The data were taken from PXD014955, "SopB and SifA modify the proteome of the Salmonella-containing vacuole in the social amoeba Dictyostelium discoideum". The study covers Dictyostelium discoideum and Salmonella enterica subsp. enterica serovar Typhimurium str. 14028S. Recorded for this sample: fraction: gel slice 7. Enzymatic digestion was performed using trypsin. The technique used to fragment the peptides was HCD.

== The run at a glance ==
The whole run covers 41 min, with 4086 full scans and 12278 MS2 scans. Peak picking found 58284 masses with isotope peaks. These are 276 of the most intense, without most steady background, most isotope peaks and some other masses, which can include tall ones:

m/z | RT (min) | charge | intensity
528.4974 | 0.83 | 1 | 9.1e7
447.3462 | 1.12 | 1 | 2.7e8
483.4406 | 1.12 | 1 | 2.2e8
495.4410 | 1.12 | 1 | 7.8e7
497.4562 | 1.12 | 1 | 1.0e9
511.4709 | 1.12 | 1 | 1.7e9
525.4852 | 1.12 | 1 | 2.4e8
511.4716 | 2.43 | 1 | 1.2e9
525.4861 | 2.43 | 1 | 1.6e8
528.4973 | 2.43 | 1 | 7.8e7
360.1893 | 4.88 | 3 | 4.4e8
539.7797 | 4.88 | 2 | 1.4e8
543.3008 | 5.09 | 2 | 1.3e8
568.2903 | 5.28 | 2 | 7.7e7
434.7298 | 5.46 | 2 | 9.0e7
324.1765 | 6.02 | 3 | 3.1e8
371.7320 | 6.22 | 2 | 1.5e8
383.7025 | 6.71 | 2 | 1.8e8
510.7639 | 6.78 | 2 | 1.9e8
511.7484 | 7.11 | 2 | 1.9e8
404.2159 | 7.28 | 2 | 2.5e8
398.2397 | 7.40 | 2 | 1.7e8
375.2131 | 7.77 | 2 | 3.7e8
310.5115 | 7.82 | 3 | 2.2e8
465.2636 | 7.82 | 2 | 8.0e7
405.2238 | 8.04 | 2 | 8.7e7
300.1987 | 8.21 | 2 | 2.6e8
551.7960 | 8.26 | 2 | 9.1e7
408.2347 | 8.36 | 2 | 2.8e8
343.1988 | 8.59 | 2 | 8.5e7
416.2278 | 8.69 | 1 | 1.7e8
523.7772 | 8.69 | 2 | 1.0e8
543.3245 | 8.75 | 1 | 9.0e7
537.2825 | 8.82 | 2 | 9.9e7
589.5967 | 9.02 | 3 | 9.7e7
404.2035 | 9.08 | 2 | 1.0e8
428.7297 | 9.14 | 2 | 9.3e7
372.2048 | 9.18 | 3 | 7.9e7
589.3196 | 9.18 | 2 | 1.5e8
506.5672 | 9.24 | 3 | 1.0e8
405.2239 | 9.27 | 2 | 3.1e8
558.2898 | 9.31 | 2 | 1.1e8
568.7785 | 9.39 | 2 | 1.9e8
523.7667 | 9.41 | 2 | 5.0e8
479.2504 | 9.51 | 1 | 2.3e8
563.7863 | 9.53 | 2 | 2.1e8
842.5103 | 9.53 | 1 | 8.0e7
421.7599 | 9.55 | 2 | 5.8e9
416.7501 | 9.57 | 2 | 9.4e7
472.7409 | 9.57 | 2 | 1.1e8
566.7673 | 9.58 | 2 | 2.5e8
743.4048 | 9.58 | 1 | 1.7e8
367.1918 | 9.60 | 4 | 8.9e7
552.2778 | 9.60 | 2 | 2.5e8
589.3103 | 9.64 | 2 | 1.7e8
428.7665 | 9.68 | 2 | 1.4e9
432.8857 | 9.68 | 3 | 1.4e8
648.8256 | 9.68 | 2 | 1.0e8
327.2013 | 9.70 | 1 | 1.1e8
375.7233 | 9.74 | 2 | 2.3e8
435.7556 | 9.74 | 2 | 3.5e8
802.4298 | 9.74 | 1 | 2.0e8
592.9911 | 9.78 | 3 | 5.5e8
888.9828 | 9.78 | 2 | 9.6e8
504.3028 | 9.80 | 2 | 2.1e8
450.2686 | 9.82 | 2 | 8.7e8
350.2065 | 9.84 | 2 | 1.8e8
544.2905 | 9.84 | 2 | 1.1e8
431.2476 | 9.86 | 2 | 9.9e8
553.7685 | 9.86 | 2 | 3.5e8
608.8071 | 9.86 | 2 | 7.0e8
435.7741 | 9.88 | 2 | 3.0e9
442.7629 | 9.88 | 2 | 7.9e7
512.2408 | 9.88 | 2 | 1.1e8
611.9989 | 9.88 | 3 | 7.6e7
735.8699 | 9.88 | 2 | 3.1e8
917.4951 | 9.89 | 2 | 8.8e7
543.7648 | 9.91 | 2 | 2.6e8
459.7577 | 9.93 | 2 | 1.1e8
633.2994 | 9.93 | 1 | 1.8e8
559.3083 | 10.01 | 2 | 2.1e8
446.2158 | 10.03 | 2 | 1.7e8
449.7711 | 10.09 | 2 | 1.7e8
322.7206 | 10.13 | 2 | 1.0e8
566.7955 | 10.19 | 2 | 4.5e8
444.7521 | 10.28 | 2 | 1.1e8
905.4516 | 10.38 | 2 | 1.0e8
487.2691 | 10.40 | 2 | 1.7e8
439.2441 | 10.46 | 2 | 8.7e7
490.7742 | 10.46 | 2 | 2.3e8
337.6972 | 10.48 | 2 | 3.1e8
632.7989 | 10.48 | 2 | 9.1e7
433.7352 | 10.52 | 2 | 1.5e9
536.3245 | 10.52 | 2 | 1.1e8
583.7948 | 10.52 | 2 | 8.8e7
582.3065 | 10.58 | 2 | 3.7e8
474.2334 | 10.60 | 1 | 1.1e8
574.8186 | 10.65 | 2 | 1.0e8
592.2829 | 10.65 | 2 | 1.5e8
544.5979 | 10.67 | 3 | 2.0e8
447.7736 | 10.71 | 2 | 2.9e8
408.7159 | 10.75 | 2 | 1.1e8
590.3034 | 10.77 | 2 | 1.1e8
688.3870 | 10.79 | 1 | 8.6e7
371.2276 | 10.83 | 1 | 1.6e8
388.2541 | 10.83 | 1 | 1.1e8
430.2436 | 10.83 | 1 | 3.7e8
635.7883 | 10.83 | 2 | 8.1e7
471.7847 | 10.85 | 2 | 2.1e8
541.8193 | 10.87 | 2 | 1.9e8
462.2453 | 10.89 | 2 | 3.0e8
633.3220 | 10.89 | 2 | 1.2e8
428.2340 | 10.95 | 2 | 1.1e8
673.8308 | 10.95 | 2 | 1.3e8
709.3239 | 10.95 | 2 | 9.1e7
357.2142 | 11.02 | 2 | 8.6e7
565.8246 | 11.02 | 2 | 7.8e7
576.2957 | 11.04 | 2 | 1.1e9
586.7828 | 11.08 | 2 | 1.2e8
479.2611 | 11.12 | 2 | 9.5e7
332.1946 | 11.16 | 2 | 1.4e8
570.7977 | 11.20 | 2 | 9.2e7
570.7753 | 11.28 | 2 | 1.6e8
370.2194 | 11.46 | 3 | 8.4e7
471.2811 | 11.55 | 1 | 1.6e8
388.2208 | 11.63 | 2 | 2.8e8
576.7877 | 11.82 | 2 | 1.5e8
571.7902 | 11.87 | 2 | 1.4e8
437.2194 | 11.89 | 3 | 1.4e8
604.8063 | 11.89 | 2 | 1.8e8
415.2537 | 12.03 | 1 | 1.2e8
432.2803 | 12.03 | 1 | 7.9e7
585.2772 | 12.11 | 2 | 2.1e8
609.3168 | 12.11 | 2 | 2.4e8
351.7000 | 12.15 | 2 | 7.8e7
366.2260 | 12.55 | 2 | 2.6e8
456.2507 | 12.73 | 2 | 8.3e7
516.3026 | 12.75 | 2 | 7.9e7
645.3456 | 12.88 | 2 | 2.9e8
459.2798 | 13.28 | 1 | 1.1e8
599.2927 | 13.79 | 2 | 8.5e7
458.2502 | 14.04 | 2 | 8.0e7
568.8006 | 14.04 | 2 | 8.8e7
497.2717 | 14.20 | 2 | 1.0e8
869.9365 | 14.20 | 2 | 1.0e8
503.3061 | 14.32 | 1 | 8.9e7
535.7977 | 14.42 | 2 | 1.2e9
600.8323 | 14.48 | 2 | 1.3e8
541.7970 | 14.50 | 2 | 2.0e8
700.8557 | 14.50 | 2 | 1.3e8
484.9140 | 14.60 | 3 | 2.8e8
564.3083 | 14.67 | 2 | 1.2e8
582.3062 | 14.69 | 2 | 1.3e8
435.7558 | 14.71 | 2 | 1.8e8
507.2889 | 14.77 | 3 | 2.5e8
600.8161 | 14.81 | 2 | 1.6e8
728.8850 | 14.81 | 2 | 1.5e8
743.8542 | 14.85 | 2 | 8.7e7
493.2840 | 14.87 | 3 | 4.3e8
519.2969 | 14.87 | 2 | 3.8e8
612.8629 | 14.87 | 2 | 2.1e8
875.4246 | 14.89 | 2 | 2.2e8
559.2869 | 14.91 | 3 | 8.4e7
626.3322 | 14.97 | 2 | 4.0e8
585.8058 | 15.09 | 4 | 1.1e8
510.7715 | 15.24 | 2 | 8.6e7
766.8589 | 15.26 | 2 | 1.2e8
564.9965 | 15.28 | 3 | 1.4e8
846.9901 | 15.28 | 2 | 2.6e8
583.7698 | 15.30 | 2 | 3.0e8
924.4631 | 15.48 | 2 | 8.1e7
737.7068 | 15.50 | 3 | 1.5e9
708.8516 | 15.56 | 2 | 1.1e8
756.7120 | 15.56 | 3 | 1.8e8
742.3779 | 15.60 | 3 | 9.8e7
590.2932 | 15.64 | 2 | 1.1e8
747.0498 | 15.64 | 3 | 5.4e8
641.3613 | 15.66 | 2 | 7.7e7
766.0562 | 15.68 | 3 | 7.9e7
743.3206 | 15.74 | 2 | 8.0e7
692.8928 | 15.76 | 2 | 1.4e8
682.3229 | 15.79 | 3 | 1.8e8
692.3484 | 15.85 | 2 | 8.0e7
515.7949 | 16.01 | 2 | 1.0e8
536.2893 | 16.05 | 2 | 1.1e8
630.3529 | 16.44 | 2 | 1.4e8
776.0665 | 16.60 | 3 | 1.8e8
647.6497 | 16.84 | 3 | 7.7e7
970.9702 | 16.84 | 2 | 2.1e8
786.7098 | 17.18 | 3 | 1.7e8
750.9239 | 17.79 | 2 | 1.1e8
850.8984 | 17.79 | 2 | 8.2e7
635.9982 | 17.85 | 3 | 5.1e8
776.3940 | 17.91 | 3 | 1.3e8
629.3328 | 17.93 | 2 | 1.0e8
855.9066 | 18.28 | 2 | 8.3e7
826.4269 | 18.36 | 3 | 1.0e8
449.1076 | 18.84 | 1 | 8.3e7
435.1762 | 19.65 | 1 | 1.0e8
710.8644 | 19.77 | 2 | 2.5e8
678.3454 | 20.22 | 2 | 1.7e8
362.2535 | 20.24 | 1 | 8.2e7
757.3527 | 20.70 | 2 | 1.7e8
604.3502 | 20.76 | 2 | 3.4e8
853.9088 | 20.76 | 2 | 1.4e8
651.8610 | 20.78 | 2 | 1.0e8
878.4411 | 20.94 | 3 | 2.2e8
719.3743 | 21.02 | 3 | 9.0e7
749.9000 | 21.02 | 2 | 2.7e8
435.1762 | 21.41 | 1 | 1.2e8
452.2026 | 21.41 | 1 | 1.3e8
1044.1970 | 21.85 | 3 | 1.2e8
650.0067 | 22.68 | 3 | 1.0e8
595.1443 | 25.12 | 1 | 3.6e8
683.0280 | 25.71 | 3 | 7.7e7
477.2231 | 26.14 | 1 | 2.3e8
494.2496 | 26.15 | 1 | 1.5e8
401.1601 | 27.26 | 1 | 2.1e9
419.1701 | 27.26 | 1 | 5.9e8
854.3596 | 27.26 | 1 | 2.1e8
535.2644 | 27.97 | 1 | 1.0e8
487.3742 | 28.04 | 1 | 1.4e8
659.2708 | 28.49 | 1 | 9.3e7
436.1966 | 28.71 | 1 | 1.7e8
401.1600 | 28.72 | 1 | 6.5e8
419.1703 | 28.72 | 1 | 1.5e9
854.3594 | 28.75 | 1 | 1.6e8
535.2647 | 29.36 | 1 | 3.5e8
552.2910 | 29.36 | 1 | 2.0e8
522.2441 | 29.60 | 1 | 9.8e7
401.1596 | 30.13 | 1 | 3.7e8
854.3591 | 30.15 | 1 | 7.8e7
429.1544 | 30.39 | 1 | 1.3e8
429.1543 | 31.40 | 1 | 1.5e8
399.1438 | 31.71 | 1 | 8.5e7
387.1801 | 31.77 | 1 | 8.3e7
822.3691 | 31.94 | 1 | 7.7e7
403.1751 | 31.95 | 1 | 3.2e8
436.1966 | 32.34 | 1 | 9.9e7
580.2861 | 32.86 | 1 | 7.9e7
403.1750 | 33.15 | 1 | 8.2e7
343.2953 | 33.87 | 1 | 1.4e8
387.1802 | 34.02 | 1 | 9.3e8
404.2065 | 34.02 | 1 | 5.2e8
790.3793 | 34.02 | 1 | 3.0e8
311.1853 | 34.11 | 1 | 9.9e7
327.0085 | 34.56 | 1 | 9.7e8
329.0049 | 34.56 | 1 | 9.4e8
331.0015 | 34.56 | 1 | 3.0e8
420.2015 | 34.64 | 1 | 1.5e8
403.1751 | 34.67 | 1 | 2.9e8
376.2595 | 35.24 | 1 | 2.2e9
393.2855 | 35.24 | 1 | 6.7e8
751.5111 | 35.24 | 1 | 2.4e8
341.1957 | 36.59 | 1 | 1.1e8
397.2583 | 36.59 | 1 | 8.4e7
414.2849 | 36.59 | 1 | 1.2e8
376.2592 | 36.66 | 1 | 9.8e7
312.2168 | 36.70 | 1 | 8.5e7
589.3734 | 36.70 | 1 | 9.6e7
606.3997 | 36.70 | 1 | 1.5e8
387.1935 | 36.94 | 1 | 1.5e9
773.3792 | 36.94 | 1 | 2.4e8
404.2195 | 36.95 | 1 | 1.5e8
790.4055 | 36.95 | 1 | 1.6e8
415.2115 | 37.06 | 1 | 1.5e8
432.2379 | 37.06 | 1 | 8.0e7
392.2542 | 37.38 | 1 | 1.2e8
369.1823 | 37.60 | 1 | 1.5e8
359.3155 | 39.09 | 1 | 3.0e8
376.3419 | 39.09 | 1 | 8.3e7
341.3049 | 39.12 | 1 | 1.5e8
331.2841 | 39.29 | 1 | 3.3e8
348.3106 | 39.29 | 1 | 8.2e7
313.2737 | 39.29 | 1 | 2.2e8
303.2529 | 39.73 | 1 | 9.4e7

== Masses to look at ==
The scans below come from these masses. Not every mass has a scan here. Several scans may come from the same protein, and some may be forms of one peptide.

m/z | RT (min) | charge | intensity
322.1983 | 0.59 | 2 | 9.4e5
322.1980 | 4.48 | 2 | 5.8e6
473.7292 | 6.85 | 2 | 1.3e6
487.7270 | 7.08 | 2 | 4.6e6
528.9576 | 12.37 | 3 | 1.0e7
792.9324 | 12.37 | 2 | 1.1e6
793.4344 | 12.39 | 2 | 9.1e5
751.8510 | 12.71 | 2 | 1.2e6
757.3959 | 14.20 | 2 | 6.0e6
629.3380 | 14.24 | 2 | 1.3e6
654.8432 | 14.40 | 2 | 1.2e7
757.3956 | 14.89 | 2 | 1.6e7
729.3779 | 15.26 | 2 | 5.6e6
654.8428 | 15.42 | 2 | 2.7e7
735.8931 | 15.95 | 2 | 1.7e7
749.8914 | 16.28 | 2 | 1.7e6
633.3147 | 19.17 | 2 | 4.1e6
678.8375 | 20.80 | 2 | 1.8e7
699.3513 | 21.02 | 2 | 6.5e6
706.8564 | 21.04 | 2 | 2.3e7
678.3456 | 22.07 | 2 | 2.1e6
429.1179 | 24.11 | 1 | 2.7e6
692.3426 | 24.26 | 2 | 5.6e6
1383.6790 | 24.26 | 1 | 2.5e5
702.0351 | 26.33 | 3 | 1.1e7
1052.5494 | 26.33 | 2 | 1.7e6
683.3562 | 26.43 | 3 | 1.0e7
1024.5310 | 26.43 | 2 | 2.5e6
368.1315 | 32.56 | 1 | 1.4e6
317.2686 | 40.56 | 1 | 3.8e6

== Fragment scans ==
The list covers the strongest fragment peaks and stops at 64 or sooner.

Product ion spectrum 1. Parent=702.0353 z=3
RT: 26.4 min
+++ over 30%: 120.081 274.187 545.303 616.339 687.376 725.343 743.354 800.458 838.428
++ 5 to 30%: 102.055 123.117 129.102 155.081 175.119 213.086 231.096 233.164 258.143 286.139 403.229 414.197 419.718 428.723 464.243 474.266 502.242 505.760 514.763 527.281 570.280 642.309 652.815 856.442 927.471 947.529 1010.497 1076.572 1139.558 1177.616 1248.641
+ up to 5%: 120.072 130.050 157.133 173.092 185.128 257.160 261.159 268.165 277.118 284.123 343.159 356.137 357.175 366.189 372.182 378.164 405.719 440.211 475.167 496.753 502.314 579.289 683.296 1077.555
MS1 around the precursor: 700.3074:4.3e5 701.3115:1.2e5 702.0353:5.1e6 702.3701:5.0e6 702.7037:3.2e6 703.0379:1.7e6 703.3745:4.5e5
Candidate peptides:
- [Carbamidomethyl]-VEQLDTIATEFIAAAAEVR [toss-up]
- VE[Carbamidomethyl]QLDTIATEFIAAAAEVR [long shot]
Source protein: Protein disulfide-isomerase 1 (pdi1, Q86IA3), if the peptide is right
Fragment annotation (best match):
mz,ion
102.055,Imm-E
120.081,Imm-F
129.102,a1
155.081,internal-AT-H2O
157.133,internal-IA-CO
173.092,internal-AT
175.119,y1
185.128,internal-IA
213.086,internal-TE-H2O
231.096,internal-TE
233.164,internal-FI-CO
257.160,y2-NH3
258.143,a2
261.159,internal-FI
274.187,y2
277.118,internal-EF
286.139,b2
343.159,internal-AAAE
357.175,internal-QLD
378.164,internal-TEF
403.229,y3
414.197,b3
474.266,y4
527.281,b4
545.303,y5
616.339,y6
642.309,b5
687.376,y7
725.343,b6-H2O
743.354,b6
800.458,y8
838.428,b7-H2O
856.442,b7
927.471,b8
947.529,y9
1076.572,y10
1139.558,b10-H2O
1177.616,y11

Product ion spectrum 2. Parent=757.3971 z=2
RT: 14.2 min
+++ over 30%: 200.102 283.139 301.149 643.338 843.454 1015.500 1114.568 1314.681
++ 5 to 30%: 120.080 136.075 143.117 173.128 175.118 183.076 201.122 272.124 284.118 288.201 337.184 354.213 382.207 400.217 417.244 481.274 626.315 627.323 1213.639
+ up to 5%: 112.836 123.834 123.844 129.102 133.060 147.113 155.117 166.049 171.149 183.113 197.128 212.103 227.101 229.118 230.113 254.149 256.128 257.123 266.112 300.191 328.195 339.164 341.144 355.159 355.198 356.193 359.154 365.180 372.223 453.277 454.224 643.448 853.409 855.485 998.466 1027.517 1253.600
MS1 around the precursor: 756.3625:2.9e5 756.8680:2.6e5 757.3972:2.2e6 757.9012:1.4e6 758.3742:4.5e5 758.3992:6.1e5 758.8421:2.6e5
Candidate peptides:
- AQTVVD[Carbamidomethyl]SLPEELR [very likely]
Source protein: Protein disulfide-isomerase 1 (pdi1, Q86IA3)
Fragment annotation:
mz,ion
173.128,internal-TV-CO
175.118,y1
183.076,b2-NH3
183.113,internal-TV-H2O
200.102,b2
201.122,internal-TV
212.103,internal-QT-H2O
227.101,internal-PE
230.113,internal-QT
272.124,internal-VD[Carbamidomethyl]
283.139,b3-H2O
288.201,y2
300.191,internal-TVV
301.149,b3
341.144,internal-VD[Carbamidomethyl]S-H2O
359.154,internal-VD[Carbamidomethyl]S
372.223,a4
382.207,b4-H2O
400.217,b4
417.244,y3
481.274,b5-H2O
626.315,y5-NH3
643.338,y5
843.454,y7
998.466,y8-NH3
1015.500,y8
1114.568,y9
1213.639,y10
1314.681,y11

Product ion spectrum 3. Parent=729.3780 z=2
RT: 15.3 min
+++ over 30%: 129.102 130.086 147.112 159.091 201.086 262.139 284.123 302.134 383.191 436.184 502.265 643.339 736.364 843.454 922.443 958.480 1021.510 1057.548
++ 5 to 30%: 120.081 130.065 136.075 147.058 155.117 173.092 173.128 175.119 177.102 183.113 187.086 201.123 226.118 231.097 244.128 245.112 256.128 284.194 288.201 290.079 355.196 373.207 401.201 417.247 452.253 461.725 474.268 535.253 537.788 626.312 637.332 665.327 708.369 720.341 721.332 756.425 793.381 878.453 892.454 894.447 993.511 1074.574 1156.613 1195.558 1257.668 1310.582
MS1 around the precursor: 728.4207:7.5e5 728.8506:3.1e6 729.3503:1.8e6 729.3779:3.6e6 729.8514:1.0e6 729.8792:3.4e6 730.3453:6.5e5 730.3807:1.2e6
Compared with scan 2, this peptide measures about 56.04 Da lighter. Recurring here: that scan's y1, y2, y3, y5 and y7.
Candidate peptides:
- AQ[Deamidated]TVVDSLPEELR [near certain]
Source protein: Protein disulfide-isomerase 1 (pdi1, Q86IA3)
Fragment annotation:
mz,ion
173.092,a2
175.119,y1
201.086,b2
284.123,b3-H2O
288.201,y2
302.134,b3
373.207,a4
383.191,b4-H2O
401.201,b4
417.247,y3
626.312,y5-NH3
643.339,y5
756.425,y6
843.454,y7
894.447,b9-H2O
958.480,y8
1057.548,y9
1156.613,y10
1257.668,y11

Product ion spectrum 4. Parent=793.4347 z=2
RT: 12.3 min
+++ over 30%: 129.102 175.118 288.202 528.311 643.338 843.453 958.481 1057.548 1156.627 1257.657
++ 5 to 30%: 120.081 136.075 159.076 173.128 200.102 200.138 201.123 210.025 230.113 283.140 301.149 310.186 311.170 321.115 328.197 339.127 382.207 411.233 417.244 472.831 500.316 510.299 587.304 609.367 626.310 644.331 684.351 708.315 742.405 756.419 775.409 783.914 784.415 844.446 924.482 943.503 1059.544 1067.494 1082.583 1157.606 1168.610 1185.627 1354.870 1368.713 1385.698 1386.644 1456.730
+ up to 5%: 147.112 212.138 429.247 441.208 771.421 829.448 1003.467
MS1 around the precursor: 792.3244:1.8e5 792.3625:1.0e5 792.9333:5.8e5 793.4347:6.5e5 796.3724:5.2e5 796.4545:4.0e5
Candidate peptides:
- KAQTVVDSLPEELR as its M+1 isotope [near certain]
Source protein: Protein disulfide-isomerase 1 (pdi1, Q86IA3)
Fragment annotation:
mz,ion
173.128,internal-TV-CO
175.118,y1
200.102,internal-AQ
200.138,b2
201.123,internal-TV
230.113,internal-QT
283.140,internal-AQT-H2O
288.202,y2
301.149,internal-AQT
310.186,b3-H2O
311.170,b3-NH3
328.197,b3
411.233,b4-H2O
417.244,y3
429.247,b4
500.316,a5
510.299,b5-H2O
528.311,b5
609.367,b6-H2O
626.310,y5-NH3
643.338,y5
742.405,b7
756.419,y6
784.415,precursor-NH3^2
843.453,y7
958.481,y8
1057.548,y9
1168.610,b11
1257.657,y11

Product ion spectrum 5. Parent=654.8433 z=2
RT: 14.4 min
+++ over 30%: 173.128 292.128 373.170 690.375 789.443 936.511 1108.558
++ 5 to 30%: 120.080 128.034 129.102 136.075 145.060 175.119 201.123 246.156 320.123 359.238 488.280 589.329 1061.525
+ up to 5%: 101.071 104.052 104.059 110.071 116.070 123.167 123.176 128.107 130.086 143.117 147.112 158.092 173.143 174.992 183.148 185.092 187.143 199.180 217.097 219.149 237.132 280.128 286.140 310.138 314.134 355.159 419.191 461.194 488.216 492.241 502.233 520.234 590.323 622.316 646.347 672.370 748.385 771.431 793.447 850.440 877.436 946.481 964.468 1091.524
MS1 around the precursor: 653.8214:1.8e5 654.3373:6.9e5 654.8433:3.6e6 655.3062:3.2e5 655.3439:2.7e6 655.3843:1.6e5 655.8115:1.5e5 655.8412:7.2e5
Candidate peptides:
- SID[Carbamidomethyl]FVTTEIAR [very likely]
Source protein: Protein disulfide-isomerase 1 (pdi1, Q86IA3)
Fragment annotation:
mz,ion
120.080,Imm-F
158.092,y1-NH3
173.128,a2
175.119,y1
201.123,b2
246.156,y2
286.140,internal-ID[Carbamidomethyl]
292.128,internal-D[Carbamidomethyl]F-CO
320.123,internal-D[Carbamidomethyl]F
355.159,b3-H2O
359.238,y3
373.170,b3
419.191,internal-D[Carbamidomethyl]FV
488.280,y4
492.241,a4
502.233,b4-H2O
520.234,b4
589.329,y5
672.370,y6-H2O
690.375,y6
771.431,y7-H2O
789.443,y7
936.511,y8
1091.524,y9-NH3
1108.558,y9

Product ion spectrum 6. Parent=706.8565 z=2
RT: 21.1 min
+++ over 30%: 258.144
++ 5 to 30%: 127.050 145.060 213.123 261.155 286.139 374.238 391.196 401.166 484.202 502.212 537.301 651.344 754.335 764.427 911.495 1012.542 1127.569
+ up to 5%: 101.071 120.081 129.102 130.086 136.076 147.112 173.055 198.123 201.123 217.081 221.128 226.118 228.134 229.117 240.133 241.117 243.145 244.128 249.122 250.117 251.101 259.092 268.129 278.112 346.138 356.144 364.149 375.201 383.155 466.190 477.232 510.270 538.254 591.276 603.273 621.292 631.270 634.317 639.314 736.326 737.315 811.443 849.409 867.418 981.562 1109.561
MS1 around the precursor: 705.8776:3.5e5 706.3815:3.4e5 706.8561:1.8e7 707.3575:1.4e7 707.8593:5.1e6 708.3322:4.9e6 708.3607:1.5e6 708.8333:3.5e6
Candidate peptides:
- D[Carbamidomethyl]LDTFINYINK [toss-up]
- [Carbamidomethyl]-DLDTFINYINK [long shot]
Source protein: Protein disulfide-isomerase 1 (pdi1, Q86IA3)
Fragment annotation (best match):
mz,ion
120.081,Imm-F
129.102,y1-H2O
130.086,y1-NH3
136.076,Imm-Y
145.060,a1
147.112,y1
201.123,internal-LD-CO
217.081,internal-DT
221.128,internal-TF-CO
228.134,internal-IN
229.117,internal-LD
243.145,y2-H2O
244.128,y2-NH3
249.122,internal-TF
250.117,internal-NY-CO
258.144,a2
261.155,y2
268.129,b2-H2O
278.112,internal-NY
286.139,b2
346.138,internal-DTF-H2O
364.149,internal-DTF
374.238,y3
375.201,internal-FIN
383.155,b3-H2O
391.196,internal-INY
401.166,b3
477.232,internal-LDTF
484.202,b4-H2O
502.212,b4
537.301,y4
631.270,b5-H2O
634.317,y5-NH3
651.344,y5
764.427,y6
911.495,y7
1012.542,y8
1109.561,y9-H2O
1127.569,y9

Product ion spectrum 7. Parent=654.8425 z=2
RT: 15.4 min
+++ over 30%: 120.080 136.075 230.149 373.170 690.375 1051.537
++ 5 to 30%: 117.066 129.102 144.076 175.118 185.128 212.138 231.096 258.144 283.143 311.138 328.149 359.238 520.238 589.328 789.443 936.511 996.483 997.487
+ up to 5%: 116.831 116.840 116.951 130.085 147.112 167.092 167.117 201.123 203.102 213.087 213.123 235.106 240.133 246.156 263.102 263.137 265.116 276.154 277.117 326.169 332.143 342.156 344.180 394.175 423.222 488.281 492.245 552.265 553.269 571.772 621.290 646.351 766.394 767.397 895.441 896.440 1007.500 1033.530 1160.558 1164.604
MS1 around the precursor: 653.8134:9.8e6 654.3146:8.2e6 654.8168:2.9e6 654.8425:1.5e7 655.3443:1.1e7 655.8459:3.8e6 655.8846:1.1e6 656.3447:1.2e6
The same precursor as scan 5. A modification may sit on another residue here, which would move the fragments between the two sites. Recurring here: scan 5's y1, y2, y3, y4, y5, y6, y7 and y8.
Candidate peptides:
- [Carbamidomethyl]-SIDFVTTEIAR [likely]
Source protein: Protein disulfide-isomerase 1 (pdi1, Q86IA3), if the peptide is right
Fragment annotation:
mz,ion
117.066,a1
120.080,Imm-F
175.118,y1
185.128,internal-IA
201.123,internal-VT
203.102,internal-TT
213.087,internal-TE-H2O
230.149,a2
231.096,internal-TE
235.106,internal-DF-CO
240.133,b2-H2O
246.156,y2
258.144,b2
263.102,internal-DF
326.169,internal-TEI-H2O
332.143,internal-TTE
344.180,internal-TEI
359.238,y3
373.170,b3
488.281,y4
492.245,a4
520.238,b4
589.328,y5
690.375,y6
789.443,y7
936.511,y8
1033.530,y9-H2O
1051.537,y9

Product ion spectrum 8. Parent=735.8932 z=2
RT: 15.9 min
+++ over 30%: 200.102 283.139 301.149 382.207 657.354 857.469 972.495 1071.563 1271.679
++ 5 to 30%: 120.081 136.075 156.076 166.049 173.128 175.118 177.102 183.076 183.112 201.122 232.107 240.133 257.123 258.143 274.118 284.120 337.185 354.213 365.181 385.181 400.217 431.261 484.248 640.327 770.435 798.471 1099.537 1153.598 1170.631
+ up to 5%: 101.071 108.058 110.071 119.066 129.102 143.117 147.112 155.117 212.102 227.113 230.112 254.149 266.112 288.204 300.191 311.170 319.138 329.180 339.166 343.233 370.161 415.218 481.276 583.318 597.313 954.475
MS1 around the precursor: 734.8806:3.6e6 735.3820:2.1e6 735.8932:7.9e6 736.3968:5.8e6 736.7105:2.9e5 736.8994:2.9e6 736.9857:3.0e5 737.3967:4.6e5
Against scan 2, this peptide measures about 43.01 Da lighter. The peaks in common include scan 2's b2, b3, b4, y1 and y2. Shifted by that mass: that scan's y8 to 972.495, y9 to 1071.563, y10 to 1170.631, y11 to 1271.679.
Candidate peptides:
- AQTVVDSLPEE[Methyl]LR [very likely]
Source protein: Protein disulfide-isomerase 1 (pdi1, Q86IA3)
Fragment annotation:
mz,ion
101.071,Imm-Q
173.128,internal-TV-CO
175.118,y1
183.076,b2-NH3
183.112,internal-TV-H2O
200.102,b2
201.122,internal-TV
212.102,internal-QT-H2O
230.112,internal-QT
283.139,b3-H2O
284.120,b3-NH3
288.204,y2
300.191,internal-TVV
301.149,b3
311.170,internal-QTV-H2O
329.180,internal-QTV
370.161,internal-PEE[Methyl]
382.207,b4-H2O
400.217,b4
415.218,internal-TVVD
431.261,y3
481.276,b5-H2O
640.327,y5-NH3
657.354,y5
770.435,y6
857.469,y7
972.495,y8
1071.563,y9
1153.598,y10-NH3
1170.631,y10
1271.679,y11

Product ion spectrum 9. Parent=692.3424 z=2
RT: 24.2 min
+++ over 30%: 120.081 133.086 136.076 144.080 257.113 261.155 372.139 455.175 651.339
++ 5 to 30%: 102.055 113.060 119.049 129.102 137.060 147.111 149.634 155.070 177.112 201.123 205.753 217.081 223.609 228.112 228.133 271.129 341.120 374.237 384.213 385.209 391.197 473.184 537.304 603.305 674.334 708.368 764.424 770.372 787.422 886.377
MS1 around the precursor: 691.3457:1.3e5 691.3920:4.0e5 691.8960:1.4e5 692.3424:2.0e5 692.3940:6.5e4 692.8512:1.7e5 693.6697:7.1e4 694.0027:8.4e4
Candidate peptides:
- [Formyl]-DLDTFINYINK [very likely]
Source protein: Protein disulfide-isomerase 1 (pdi1, Q86IA3)
Fragment annotation:
mz,ion
120.081,Imm-F
129.102,y1-H2O
136.076,Imm-Y
147.111,y1
217.081,internal-DT
228.133,internal-IN
257.113,b2
261.155,y2
372.139,b3
374.237,y3
391.197,internal-INY
455.175,b4-H2O
473.184,b4
537.304,y4
651.339,y5
764.424,y6

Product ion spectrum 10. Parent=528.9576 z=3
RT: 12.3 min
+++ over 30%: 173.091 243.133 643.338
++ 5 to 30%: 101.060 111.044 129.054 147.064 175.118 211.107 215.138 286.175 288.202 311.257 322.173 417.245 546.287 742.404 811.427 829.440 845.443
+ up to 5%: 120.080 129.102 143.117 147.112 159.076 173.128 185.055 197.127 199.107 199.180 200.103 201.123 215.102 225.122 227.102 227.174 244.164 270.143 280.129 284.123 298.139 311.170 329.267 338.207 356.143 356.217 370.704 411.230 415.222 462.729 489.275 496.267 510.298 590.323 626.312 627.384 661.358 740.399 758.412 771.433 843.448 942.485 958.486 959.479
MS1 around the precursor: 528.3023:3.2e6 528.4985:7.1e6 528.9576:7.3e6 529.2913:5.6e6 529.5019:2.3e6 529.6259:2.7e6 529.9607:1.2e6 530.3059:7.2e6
Compared with scan 2, the neutral mass is about 71.07 Da heavier. The peaks in common include scan 2's y1, y2, y3, y5 and y7.
Candidate peptides:
- KAQTVVDSLPEELR [near certain]
Source protein: Protein disulfide-isomerase 1 (pdi1, Q86IA3)
Fragment annotation:
mz,ion
175.118,y1
288.202,y2
311.170,b3-NH3
322.173,y5^2
356.143,internal-PEE
411.230,b4-H2O
415.222,b8^2
417.245,y3
510.298,b5-H2O
546.287,y4
626.312,y5-NH3
627.384,b6
643.338,y5
742.404,b7
811.427,b8-H2O
829.440,b8
843.448,y7
958.486,y8

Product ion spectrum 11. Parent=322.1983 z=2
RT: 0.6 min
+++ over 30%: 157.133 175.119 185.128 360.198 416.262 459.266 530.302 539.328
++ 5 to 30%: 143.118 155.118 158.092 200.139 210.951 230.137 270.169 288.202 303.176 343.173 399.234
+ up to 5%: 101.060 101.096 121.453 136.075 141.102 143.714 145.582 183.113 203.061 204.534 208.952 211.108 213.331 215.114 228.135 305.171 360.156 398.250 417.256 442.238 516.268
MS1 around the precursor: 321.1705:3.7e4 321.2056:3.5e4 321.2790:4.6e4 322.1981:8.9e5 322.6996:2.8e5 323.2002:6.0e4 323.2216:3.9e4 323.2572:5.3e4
Candidate peptides:
- LAVGAGR [very likely]
Source protein: Protein disulfide-isomerase 1 (pdi1, Q86IA3)
Fragment annotation:
mz,ion
157.133,a2
158.092,y1-NH3
175.119,y1
185.128,b2
215.114,y2-NH3
228.135,internal-AVG
230.137,y5^2
303.176,y3
343.173,y4-NH3
360.198,y4
442.238,y5-NH3
459.266,y5
530.302,y6

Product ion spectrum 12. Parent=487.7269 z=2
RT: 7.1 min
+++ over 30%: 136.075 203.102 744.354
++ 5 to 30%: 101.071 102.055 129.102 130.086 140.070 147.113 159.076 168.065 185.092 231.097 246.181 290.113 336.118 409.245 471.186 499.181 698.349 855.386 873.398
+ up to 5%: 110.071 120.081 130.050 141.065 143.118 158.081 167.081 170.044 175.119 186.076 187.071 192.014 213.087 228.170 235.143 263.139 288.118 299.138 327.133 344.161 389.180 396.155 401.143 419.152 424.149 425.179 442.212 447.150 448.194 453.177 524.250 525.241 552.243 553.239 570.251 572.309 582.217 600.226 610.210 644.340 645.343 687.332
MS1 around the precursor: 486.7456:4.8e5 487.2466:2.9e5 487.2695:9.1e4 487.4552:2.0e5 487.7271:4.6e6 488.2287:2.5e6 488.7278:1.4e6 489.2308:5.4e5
Candidate peptides:
- TEGS[Formyl]YYVK [very likely]
Source protein: Protein disulfide-isomerase 1 (pdi1, Q86IA3)
Fragment annotation:
mz,ion
102.055,Imm-E
129.102,y1-H2O
130.086,y1-NH3
136.075,Imm-Y
147.113,y1
159.076,internal-EG-CO
187.071,internal-EG
203.102,a2
213.087,b2-H2O
228.170,y2-H2O
231.097,b2
235.143,internal-YV-CO
246.181,y2
263.139,internal-YV
288.118,b3
299.138,internal-YY-CO
327.133,internal-YY
336.118,internal-GS[Formyl]Y
409.245,y3
499.181,internal-GS[Formyl]YY
572.309,y4
687.332,y5
744.354,y6
855.386,y7-H2O
873.398,y7

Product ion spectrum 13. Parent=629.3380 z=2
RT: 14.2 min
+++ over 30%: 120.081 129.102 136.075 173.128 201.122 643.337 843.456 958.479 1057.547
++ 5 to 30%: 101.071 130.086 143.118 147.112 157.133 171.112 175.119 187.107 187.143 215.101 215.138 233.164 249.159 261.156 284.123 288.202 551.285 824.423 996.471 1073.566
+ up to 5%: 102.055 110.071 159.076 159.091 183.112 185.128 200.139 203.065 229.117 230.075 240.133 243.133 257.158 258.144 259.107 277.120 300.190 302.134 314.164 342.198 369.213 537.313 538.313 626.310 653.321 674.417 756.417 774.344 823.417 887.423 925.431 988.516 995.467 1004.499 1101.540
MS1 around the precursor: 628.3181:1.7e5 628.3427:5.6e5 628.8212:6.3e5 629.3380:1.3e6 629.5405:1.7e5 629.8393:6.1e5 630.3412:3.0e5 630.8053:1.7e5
Compared with scan 2, this peptide measures about 256.12 Da lighter. The peaks in common include scan 2's y1, y2, y5 and y7.
Candidate peptides:
- TVVDSLPEELR [near certain]
Source protein: Protein disulfide-isomerase 1 (pdi1, Q86IA3)
Fragment annotation:
mz,ion
102.055,Imm-E
173.128,a2
175.119,y1
183.112,b2-H2O
187.107,internal-VD-CO
201.122,b2
203.065,internal-DS
215.101,internal-VD
215.138,internal-EL-CO
243.133,internal-EL
284.123,internal-VDS-H2O
288.202,y2
300.190,b3
302.134,internal-VDS
626.310,y5-NH3
643.337,y5
756.417,y6
823.417,b8-H2O
843.456,y7
958.479,y8
1057.547,y9

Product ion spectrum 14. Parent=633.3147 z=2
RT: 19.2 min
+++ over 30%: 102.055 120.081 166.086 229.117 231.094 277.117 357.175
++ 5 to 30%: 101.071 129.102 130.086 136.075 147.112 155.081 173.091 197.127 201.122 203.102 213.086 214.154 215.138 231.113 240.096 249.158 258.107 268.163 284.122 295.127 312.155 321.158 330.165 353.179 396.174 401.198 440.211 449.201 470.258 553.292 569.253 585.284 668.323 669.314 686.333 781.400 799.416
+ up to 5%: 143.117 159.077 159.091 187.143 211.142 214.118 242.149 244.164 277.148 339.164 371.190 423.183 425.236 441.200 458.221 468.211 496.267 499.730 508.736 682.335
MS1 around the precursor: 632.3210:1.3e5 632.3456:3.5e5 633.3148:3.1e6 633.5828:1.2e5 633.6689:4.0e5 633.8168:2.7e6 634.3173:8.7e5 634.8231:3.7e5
Candidate peptides:
- VEQLDTIATEF [near certain]
Source protein: Protein disulfide-isomerase 1 (pdi1, Q86IA3)
Fragment annotation:
mz,ion
101.071,Imm-Q
102.055,Imm-E
120.081,Imm-F
155.081,internal-AT-H2O
166.086,y1
173.091,internal-AT
187.143,internal-TI-CO
197.127,internal-TI-H2O
201.122,a2
214.154,internal-QL-CO
215.138,internal-TI
229.117,b2
240.096,internal-EQ-H2O
242.149,internal-QL
258.107,internal-EQ
277.117,y2-H2O
295.127,y2
312.155,internal-LDT-H2O
330.165,internal-LDT
339.164,b3-H2O
353.179,internal-EQL-H2O
357.175,b3
371.190,internal-EQL
396.174,y3
401.198,internal-DTIA
449.201,y4-H2O
458.221,internal-QLDT
470.258,b4
585.284,b5
668.323,b6-H2O
686.333,b6
781.400,b7-H2O
799.416,b7

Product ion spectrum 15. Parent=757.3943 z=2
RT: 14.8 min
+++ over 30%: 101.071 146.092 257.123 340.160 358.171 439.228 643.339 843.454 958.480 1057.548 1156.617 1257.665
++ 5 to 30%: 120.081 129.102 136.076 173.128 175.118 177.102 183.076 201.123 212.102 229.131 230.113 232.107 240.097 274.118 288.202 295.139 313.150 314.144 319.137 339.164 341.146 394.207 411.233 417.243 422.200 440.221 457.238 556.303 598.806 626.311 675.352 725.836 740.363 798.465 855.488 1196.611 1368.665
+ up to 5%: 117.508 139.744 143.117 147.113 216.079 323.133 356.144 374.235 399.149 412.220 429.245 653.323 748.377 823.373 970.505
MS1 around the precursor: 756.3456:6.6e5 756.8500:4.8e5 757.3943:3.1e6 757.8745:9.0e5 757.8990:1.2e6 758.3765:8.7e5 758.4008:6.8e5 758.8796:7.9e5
Same precursor as scan 2. A modification may sit on another residue here, which would move the fragments between the two sites. Shared peaks include that scan's y1, y2, y3, y5 and y7.
Candidate peptides:
- [Carbamidomethyl]-AQTVVDSLPEELR [likely]
Source protein: Protein disulfide-isomerase 1 (pdi1, Q86IA3), if the peptide is right
Fragment annotation:
mz,ion
101.071,a1
173.128,internal-TV-CO
175.118,y1
201.123,internal-TV
212.102,internal-QT-H2O
229.131,a2
230.113,internal-QT
240.097,b2-NH3
257.123,b2
288.202,y2
340.160,b3-H2O
341.146,b3-NH3
356.144,internal-PEE
358.171,b3
417.243,y3
429.245,a4
439.228,b4-H2O
457.238,b4
556.303,b5
626.311,y5-NH3
643.339,y5
653.323,b6-H2O
843.454,y7
958.480,y8
1057.548,y9
1156.617,y10
1257.665,y11

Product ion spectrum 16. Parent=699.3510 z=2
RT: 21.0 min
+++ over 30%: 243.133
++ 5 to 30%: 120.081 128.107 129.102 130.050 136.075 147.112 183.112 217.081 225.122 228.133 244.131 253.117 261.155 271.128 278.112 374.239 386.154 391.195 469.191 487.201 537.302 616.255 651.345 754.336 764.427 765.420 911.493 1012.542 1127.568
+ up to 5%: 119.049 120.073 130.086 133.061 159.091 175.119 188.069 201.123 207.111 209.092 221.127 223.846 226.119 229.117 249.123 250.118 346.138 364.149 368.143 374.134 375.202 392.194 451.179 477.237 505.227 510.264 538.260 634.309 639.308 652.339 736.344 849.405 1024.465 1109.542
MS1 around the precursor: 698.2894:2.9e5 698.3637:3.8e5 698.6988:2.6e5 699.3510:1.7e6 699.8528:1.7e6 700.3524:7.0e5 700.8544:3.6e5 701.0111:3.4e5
Compared with scan 9, the neutral mass is about 14.02 Da heavier. Shared peaks include that scan's y1, y2, y3, y4, y5 and y6. Shifted by that mass: that scan's b2 to 271.128, b3 to 386.154, b4 to 487.201.
Candidate peptides:
- [Acetyl]-DLDTFINYINK [likely]
Source protein: Protein disulfide-isomerase 1 (pdi1, Q86IA3), if the peptide is right
Fragment annotation:
mz,ion
120.081,Imm-F
129.102,y1-H2O
130.050,a1
130.086,y1-NH3
136.075,Imm-Y
147.112,y1
201.123,internal-LD-CO
217.081,internal-DT
221.127,internal-TF-CO
228.133,internal-IN
229.117,internal-LD
243.133,a2
244.131,y2-NH3
249.123,internal-TF
250.118,internal-NY-CO
253.117,b2-H2O
261.155,y2
271.128,b2
278.112,internal-NY
346.138,internal-DTF-H2O
364.149,internal-DTF
368.143,b3-H2O
374.239,y3
375.202,internal-FIN
386.154,b3
391.195,internal-INY
469.191,b4-H2O
487.201,b4
537.302,y4
538.260,internal-FINY
616.255,b5-H2O
651.345,y5
764.427,y6
911.493,y7
1012.542,y8
1024.465,b8
1127.568,y9

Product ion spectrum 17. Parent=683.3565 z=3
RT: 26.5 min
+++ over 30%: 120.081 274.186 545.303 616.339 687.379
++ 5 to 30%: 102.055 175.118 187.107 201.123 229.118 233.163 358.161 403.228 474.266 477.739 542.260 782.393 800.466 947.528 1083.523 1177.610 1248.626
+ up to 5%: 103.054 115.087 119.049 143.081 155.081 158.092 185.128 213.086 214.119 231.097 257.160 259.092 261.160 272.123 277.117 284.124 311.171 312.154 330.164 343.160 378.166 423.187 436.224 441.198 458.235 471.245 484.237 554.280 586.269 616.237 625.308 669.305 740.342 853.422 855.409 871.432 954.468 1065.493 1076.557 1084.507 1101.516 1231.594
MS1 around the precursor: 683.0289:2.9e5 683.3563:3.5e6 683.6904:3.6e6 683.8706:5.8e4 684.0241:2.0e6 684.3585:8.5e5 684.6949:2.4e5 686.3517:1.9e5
Candidate peptides:
- VEQ[Deamidated]LDTIATEFIAAAAEVR [near certain]
Source protein: Protein disulfide-isomerase 1 (pdi1, Q86IA3)
Fragment annotation:
mz,ion
102.055,Imm-E
115.087,internal-AA-CO
120.081,Imm-F
143.081,internal-AA
158.092,y1-NH3
175.118,y1
185.128,internal-IA
201.123,a2
213.086,internal-TE-H2O
214.119,internal-AAA
229.118,b2
231.097,internal-TE
233.163,internal-FI-CO
257.160,y2-NH3
259.092,internal-EQ[Deamidated]
261.160,internal-FI
272.123,internal-AAE
274.186,y2
277.117,internal-EF
330.164,a3
343.160,internal-AAAE
358.161,b3
378.166,internal-TEF
403.228,y3
471.245,b4
474.266,y4
545.303,y5
586.269,b5
616.339,y6
669.305,b6-H2O
687.379,y7
782.393,b7-H2O
800.466,y8
853.422,b8-H2O
871.432,b8
947.528,y9
954.468,b9-H2O
1083.523,b10-H2O
1084.507,b10-NH3
1177.610,y11

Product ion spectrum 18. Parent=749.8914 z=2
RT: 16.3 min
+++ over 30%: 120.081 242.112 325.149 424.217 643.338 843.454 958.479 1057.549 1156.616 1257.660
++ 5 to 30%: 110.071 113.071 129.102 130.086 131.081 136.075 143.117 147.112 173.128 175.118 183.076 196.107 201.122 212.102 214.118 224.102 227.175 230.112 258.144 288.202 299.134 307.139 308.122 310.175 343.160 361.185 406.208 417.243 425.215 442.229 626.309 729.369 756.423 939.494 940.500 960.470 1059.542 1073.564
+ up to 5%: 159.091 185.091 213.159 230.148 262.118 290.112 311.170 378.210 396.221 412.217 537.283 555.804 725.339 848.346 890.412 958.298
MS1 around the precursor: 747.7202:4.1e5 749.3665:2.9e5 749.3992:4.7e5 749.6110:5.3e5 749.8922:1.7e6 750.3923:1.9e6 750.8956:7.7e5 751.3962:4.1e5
Compared with scan 2, the neutral mass is about 15.01 Da lighter. Recurring here: that scan's y1, y2, y3, y5 and y7.
Candidate peptides:
- [Acetyl]-AQTVVDSLPEELR [very likely]
Source protein: Protein disulfide-isomerase 1 (pdi1, Q86IA3)
Fragment annotation:
mz,ion
173.128,internal-TV-CO
175.118,y1
201.122,internal-TV
212.102,internal-QT-H2O
214.118,a2
224.102,b2-H2O
230.112,internal-QT
242.112,b2
288.202,y2
325.149,b3-H2O
343.160,b3
417.243,y3
424.217,b4-H2O
442.229,b4
626.309,y5-NH3
643.338,y5
725.339,b7-H2O
756.423,y6
843.454,y7
958.479,y8
1057.549,y9
1156.616,y10
1257.660,y11

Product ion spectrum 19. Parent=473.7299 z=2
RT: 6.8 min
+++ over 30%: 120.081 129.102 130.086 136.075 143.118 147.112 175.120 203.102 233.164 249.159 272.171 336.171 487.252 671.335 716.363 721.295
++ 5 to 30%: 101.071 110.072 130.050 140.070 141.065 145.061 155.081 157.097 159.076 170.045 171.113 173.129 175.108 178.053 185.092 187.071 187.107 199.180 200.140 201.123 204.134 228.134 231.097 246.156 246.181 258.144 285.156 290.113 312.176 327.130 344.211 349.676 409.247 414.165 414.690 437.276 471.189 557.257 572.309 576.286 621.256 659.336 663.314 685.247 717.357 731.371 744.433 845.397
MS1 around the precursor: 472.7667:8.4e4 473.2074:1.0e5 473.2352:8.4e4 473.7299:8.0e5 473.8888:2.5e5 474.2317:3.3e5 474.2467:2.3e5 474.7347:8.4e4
Compared with scan 12, this peptide measures about 27.99 Da lighter. Recurring here: that scan's b2, y1, y2, y3 and y4. Shifted by that mass: that scan's y5 to 659.336, y6 to 716.363, y7 to 845.397.
Candidate peptides:
- TEGSYYVK [near certain]
Source protein: Protein disulfide-isomerase 1 (pdi1, Q86IA3)
Fragment annotation:
mz,ion
129.102,y1-H2O
130.086,y1-NH3
136.075,Imm-Y
147.112,y1
203.102,a2
231.097,b2
246.181,y2
349.676,y6-H2O^2
409.247,y3
414.165,internal-SYY
414.690,y7-NH3^2
471.189,internal-GSYY
572.309,y4
659.336,y5
716.363,y6
845.397,y7

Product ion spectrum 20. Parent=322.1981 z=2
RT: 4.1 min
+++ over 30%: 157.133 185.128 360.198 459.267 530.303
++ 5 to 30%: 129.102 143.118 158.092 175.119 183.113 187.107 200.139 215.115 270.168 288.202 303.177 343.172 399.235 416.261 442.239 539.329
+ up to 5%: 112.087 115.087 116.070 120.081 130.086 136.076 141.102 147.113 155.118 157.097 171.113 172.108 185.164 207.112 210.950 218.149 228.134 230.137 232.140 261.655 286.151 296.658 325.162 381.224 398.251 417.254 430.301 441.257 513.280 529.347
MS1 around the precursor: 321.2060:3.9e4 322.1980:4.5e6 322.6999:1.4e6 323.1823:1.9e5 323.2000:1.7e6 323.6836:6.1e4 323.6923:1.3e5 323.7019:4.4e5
Same precursor as scan 11, but 4 min later. Recurring here: scan 11's b2, y1, y3, y4, y5, y5^2 and y6.
Candidate peptides:
- LAVGAGR [near certain]
Source protein: Protein disulfide-isomerase 1 (pdi1, Q86IA3)
Fragment annotation:
mz,ion
112.087,Imm-R-NH3
129.102,internal-VG-CO
143.118,internal-AV-CO
157.097,internal-VG
157.133,a2
158.092,y1-NH3
171.113,internal-AV
175.119,y1
185.128,b2
215.115,y2-NH3
228.134,internal-AVG
230.137,y5^2
232.140,y2
286.151,y3-NH3
303.177,y3
343.172,y4-NH3
360.198,y4
442.239,y5-NH3
459.267,y5
513.280,y6-NH3
530.303,y6

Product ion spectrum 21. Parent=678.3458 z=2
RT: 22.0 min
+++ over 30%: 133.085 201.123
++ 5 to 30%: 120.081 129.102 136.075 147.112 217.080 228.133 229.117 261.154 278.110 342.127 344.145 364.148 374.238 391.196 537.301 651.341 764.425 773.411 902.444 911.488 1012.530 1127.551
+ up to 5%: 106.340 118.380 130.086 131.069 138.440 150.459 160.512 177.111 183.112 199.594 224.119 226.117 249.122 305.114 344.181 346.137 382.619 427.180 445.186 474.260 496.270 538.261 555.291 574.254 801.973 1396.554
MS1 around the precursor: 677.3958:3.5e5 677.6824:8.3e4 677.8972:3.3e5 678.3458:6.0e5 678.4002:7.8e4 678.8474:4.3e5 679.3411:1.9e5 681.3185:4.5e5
Relative to scan 9, the neutral mass is about 27.99 Da lighter. Shared peaks include scan 9's y1, y2, y3, y4, y5 and y6. Shifted by that mass: scan 9's b2 to 229.117, b3 to 344.145, b4 to 445.186.
Candidate peptides:
- DLDTFINYINK [near certain]
Source protein: Protein disulfide-isomerase 1 (pdi1, Q86IA3)
Fragment annotation:
mz,ion
120.081,Imm-F
129.102,y1-H2O
130.086,y1-NH3
136.075,Imm-Y
147.112,y1
201.123,a2
217.080,internal-DT
228.133,internal-IN
229.117,b2
249.122,internal-TF
261.154,y2
278.110,internal-NY
344.145,b3
346.137,internal-DTF-H2O
364.148,internal-DTF
374.238,y3
391.196,internal-INY
427.180,b4-H2O
445.186,b4
537.301,y4
538.261,internal-FINY
555.291,y9-H2O^2
574.254,b5-H2O
651.341,y5
764.425,y6
911.488,y7
1012.530,y8
1127.551,y9

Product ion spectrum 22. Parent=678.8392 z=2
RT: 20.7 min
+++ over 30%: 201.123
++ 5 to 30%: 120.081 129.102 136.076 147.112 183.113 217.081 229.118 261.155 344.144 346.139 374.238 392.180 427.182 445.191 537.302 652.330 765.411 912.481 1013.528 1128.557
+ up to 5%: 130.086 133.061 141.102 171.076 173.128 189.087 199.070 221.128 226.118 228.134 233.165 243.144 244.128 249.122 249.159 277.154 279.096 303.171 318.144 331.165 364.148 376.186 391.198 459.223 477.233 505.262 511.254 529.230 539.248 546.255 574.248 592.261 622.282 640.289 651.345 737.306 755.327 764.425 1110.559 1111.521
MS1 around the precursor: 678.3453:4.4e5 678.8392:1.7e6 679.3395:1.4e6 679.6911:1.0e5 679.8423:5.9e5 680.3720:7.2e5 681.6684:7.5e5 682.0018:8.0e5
Relative to scan 21, this peptide measures about 0.99 Da heavier. Recurring here: scan 21's b2, b3, b4, y1, y2, y3 and y4. Moved by the same mass: scan 21's y5 to 652.330, y6 to 765.411, y7 to 912.481, y8 to 1013.528, y9 to 1128.557.
Candidate peptides:
- DLDTFIN[Deamidated]YINK [near certain]
Source protein: Protein disulfide-isomerase 1 (pdi1, Q86IA3)
Fragment annotation:
mz,ion
120.081,Imm-F
129.102,y1-H2O
130.086,y1-NH3
136.076,Imm-Y
147.112,y1
189.087,internal-DT-CO
199.070,internal-DT-H2O
201.123,a2
217.081,internal-DT
221.128,internal-TF-CO
228.134,internal-IN
229.118,b2
243.144,y2-H2O
244.128,y2-NH3
249.122,internal-TF
249.159,internal-YI-CO
261.155,y2
277.154,internal-YI
279.096,internal-N[Deamidated]Y
344.144,b3
346.139,internal-DTF-H2O
364.148,internal-DTF
374.238,y3
376.186,internal-FIN[Deamidated]
391.198,internal-YIN
392.180,internal-IN[Deamidated]Y
427.182,b4-H2O
445.191,b4
477.233,internal-LDTF
505.262,internal-IN[Deamidated]YI
537.302,y4
539.248,internal-FIN[Deamidated]Y
574.248,b5-H2O
592.261,b5
652.330,y5
765.411,y6
912.481,y7
1013.528,y8
1111.521,y9-NH3
1128.557,y9

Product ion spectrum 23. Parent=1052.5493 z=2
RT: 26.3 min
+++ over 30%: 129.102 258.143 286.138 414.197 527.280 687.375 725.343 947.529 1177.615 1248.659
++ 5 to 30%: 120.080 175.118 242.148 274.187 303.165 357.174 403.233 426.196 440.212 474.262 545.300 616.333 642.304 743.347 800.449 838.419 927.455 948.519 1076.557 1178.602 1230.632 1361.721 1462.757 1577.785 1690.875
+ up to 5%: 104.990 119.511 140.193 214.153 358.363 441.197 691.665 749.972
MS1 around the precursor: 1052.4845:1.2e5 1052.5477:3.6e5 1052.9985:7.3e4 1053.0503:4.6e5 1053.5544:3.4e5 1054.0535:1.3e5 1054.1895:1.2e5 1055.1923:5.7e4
Compared with scan 17, the neutral mass is about 56.04 Da heavier. Recurring here: that scan's y3, y4, y5, y6, y7, y8, y9 and y11. Moved by the same mass: that scan's b3 to 414.197, b4 to 527.280, b5 to 642.304, b8 to 927.455.
Candidate peptides:
- [Carbamidomethyl]-VEQLDTIATEFIAAAAEVR [likely]
- VE[Carbamidomethyl]QLDTIATEFIAAAAEVR [long shot]
Source protein: Protein disulfide-isomerase 1 (pdi1, Q86IA3), if the peptide is right
Fragment annotation (best match):
mz,ion
120.080,Imm-F
129.102,a1
175.118,y1
214.153,internal-QL-CO
242.148,internal-QL
258.143,a2
274.187,y2
286.138,b2
357.174,internal-QLD
403.233,y3
414.197,b3
474.262,y4
527.280,b4
545.300,y5
616.333,y6
642.304,b5
687.375,y7
725.343,b6-H2O
743.347,b6
800.449,y8
838.419,b7-H2O
927.455,b8
947.529,y9
1076.557,y10
1177.615,y11
1230.632,y12-H2O
1248.659,y12
1361.721,y13
1462.757,y14
1577.785,y15
1690.875,y16

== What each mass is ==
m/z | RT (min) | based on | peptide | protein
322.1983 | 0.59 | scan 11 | LAVGAGR | pdi1
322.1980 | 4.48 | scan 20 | LAVGAGR | pdi1
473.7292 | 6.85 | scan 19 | TEGSYYVK | pdi1
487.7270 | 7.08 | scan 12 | TEGS[Formyl]YYVK | pdi1
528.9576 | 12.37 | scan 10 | KAQTVVDSLPEELR | pdi1
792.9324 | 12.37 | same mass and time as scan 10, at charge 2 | KAQTVVDSLPEELR | pdi1
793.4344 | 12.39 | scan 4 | KAQTVVDSLPEELR as its M+1 isotope | pdi1
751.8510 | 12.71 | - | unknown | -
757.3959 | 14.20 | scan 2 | AQTVVD[Carbamidomethyl]SLPEELR | pdi1
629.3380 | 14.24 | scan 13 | TVVDSLPEELR | pdi1
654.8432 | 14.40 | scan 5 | SID[Carbamidomethyl]FVTTEIAR | pdi1
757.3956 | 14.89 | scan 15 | [Carbamidomethyl]-AQTVVDSLPEELR (uncertain) | pdi1, if the peptide is right
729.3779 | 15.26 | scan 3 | AQ[Deamidated]TVVDSLPEELR | pdi1
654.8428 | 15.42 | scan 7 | [Carbamidomethyl]-SIDFVTTEIAR (uncertain) | pdi1, if the peptide is right
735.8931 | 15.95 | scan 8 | AQTVVDSLPEE[Methyl]LR | pdi1
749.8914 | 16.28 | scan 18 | [Acetyl]-AQTVVDSLPEELR | pdi1
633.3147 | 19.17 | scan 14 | VEQLDTIATEF | pdi1
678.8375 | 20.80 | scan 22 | DLDTFIN[Deamidated]YINK | pdi1
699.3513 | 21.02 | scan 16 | [Acetyl]-DLDTFINYINK (uncertain) | pdi1, if the peptide is right
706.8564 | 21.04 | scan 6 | D[Carbamidomethyl]LDTFINYINK (site uncertain) | pdi1
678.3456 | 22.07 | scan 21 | DLDTFINYINK | pdi1
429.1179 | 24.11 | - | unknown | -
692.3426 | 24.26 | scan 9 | [Formyl]-DLDTFINYINK | pdi1
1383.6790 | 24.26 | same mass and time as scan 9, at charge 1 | [Formyl]-DLDTFINYINK | pdi1
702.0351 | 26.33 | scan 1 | [Carbamidomethyl]-VEQLDTIATEFIAAAAEVR (only a guess) | pdi1, if the peptide is right
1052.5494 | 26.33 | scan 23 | [Carbamidomethyl]-VEQLDTIATEFIAAAAEVR (uncertain) | pdi1, if the peptide is right
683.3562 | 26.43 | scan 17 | VEQ[Deamidated]LDTIATEFIAAAAEVR | pdi1
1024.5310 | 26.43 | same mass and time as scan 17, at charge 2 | VEQ[Deamidated]LDTIATEFIAAAAEVR | pdi1
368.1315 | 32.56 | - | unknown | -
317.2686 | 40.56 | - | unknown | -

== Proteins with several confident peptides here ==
- Scans 2, 3, 4, 5, 6, 8, 9, 10, 11, 12, 13, 14, 17, 18, 19, 20, 21 and 22: 9 peptides of Protein disulfide-isomerase 1 (pdi1, Q86IA3). These scans cover residues 240-250, 262-287, 293-314 and 323-333 of its 363 residues. Scans 1, 7, 15, 16 and 23 may belong here too.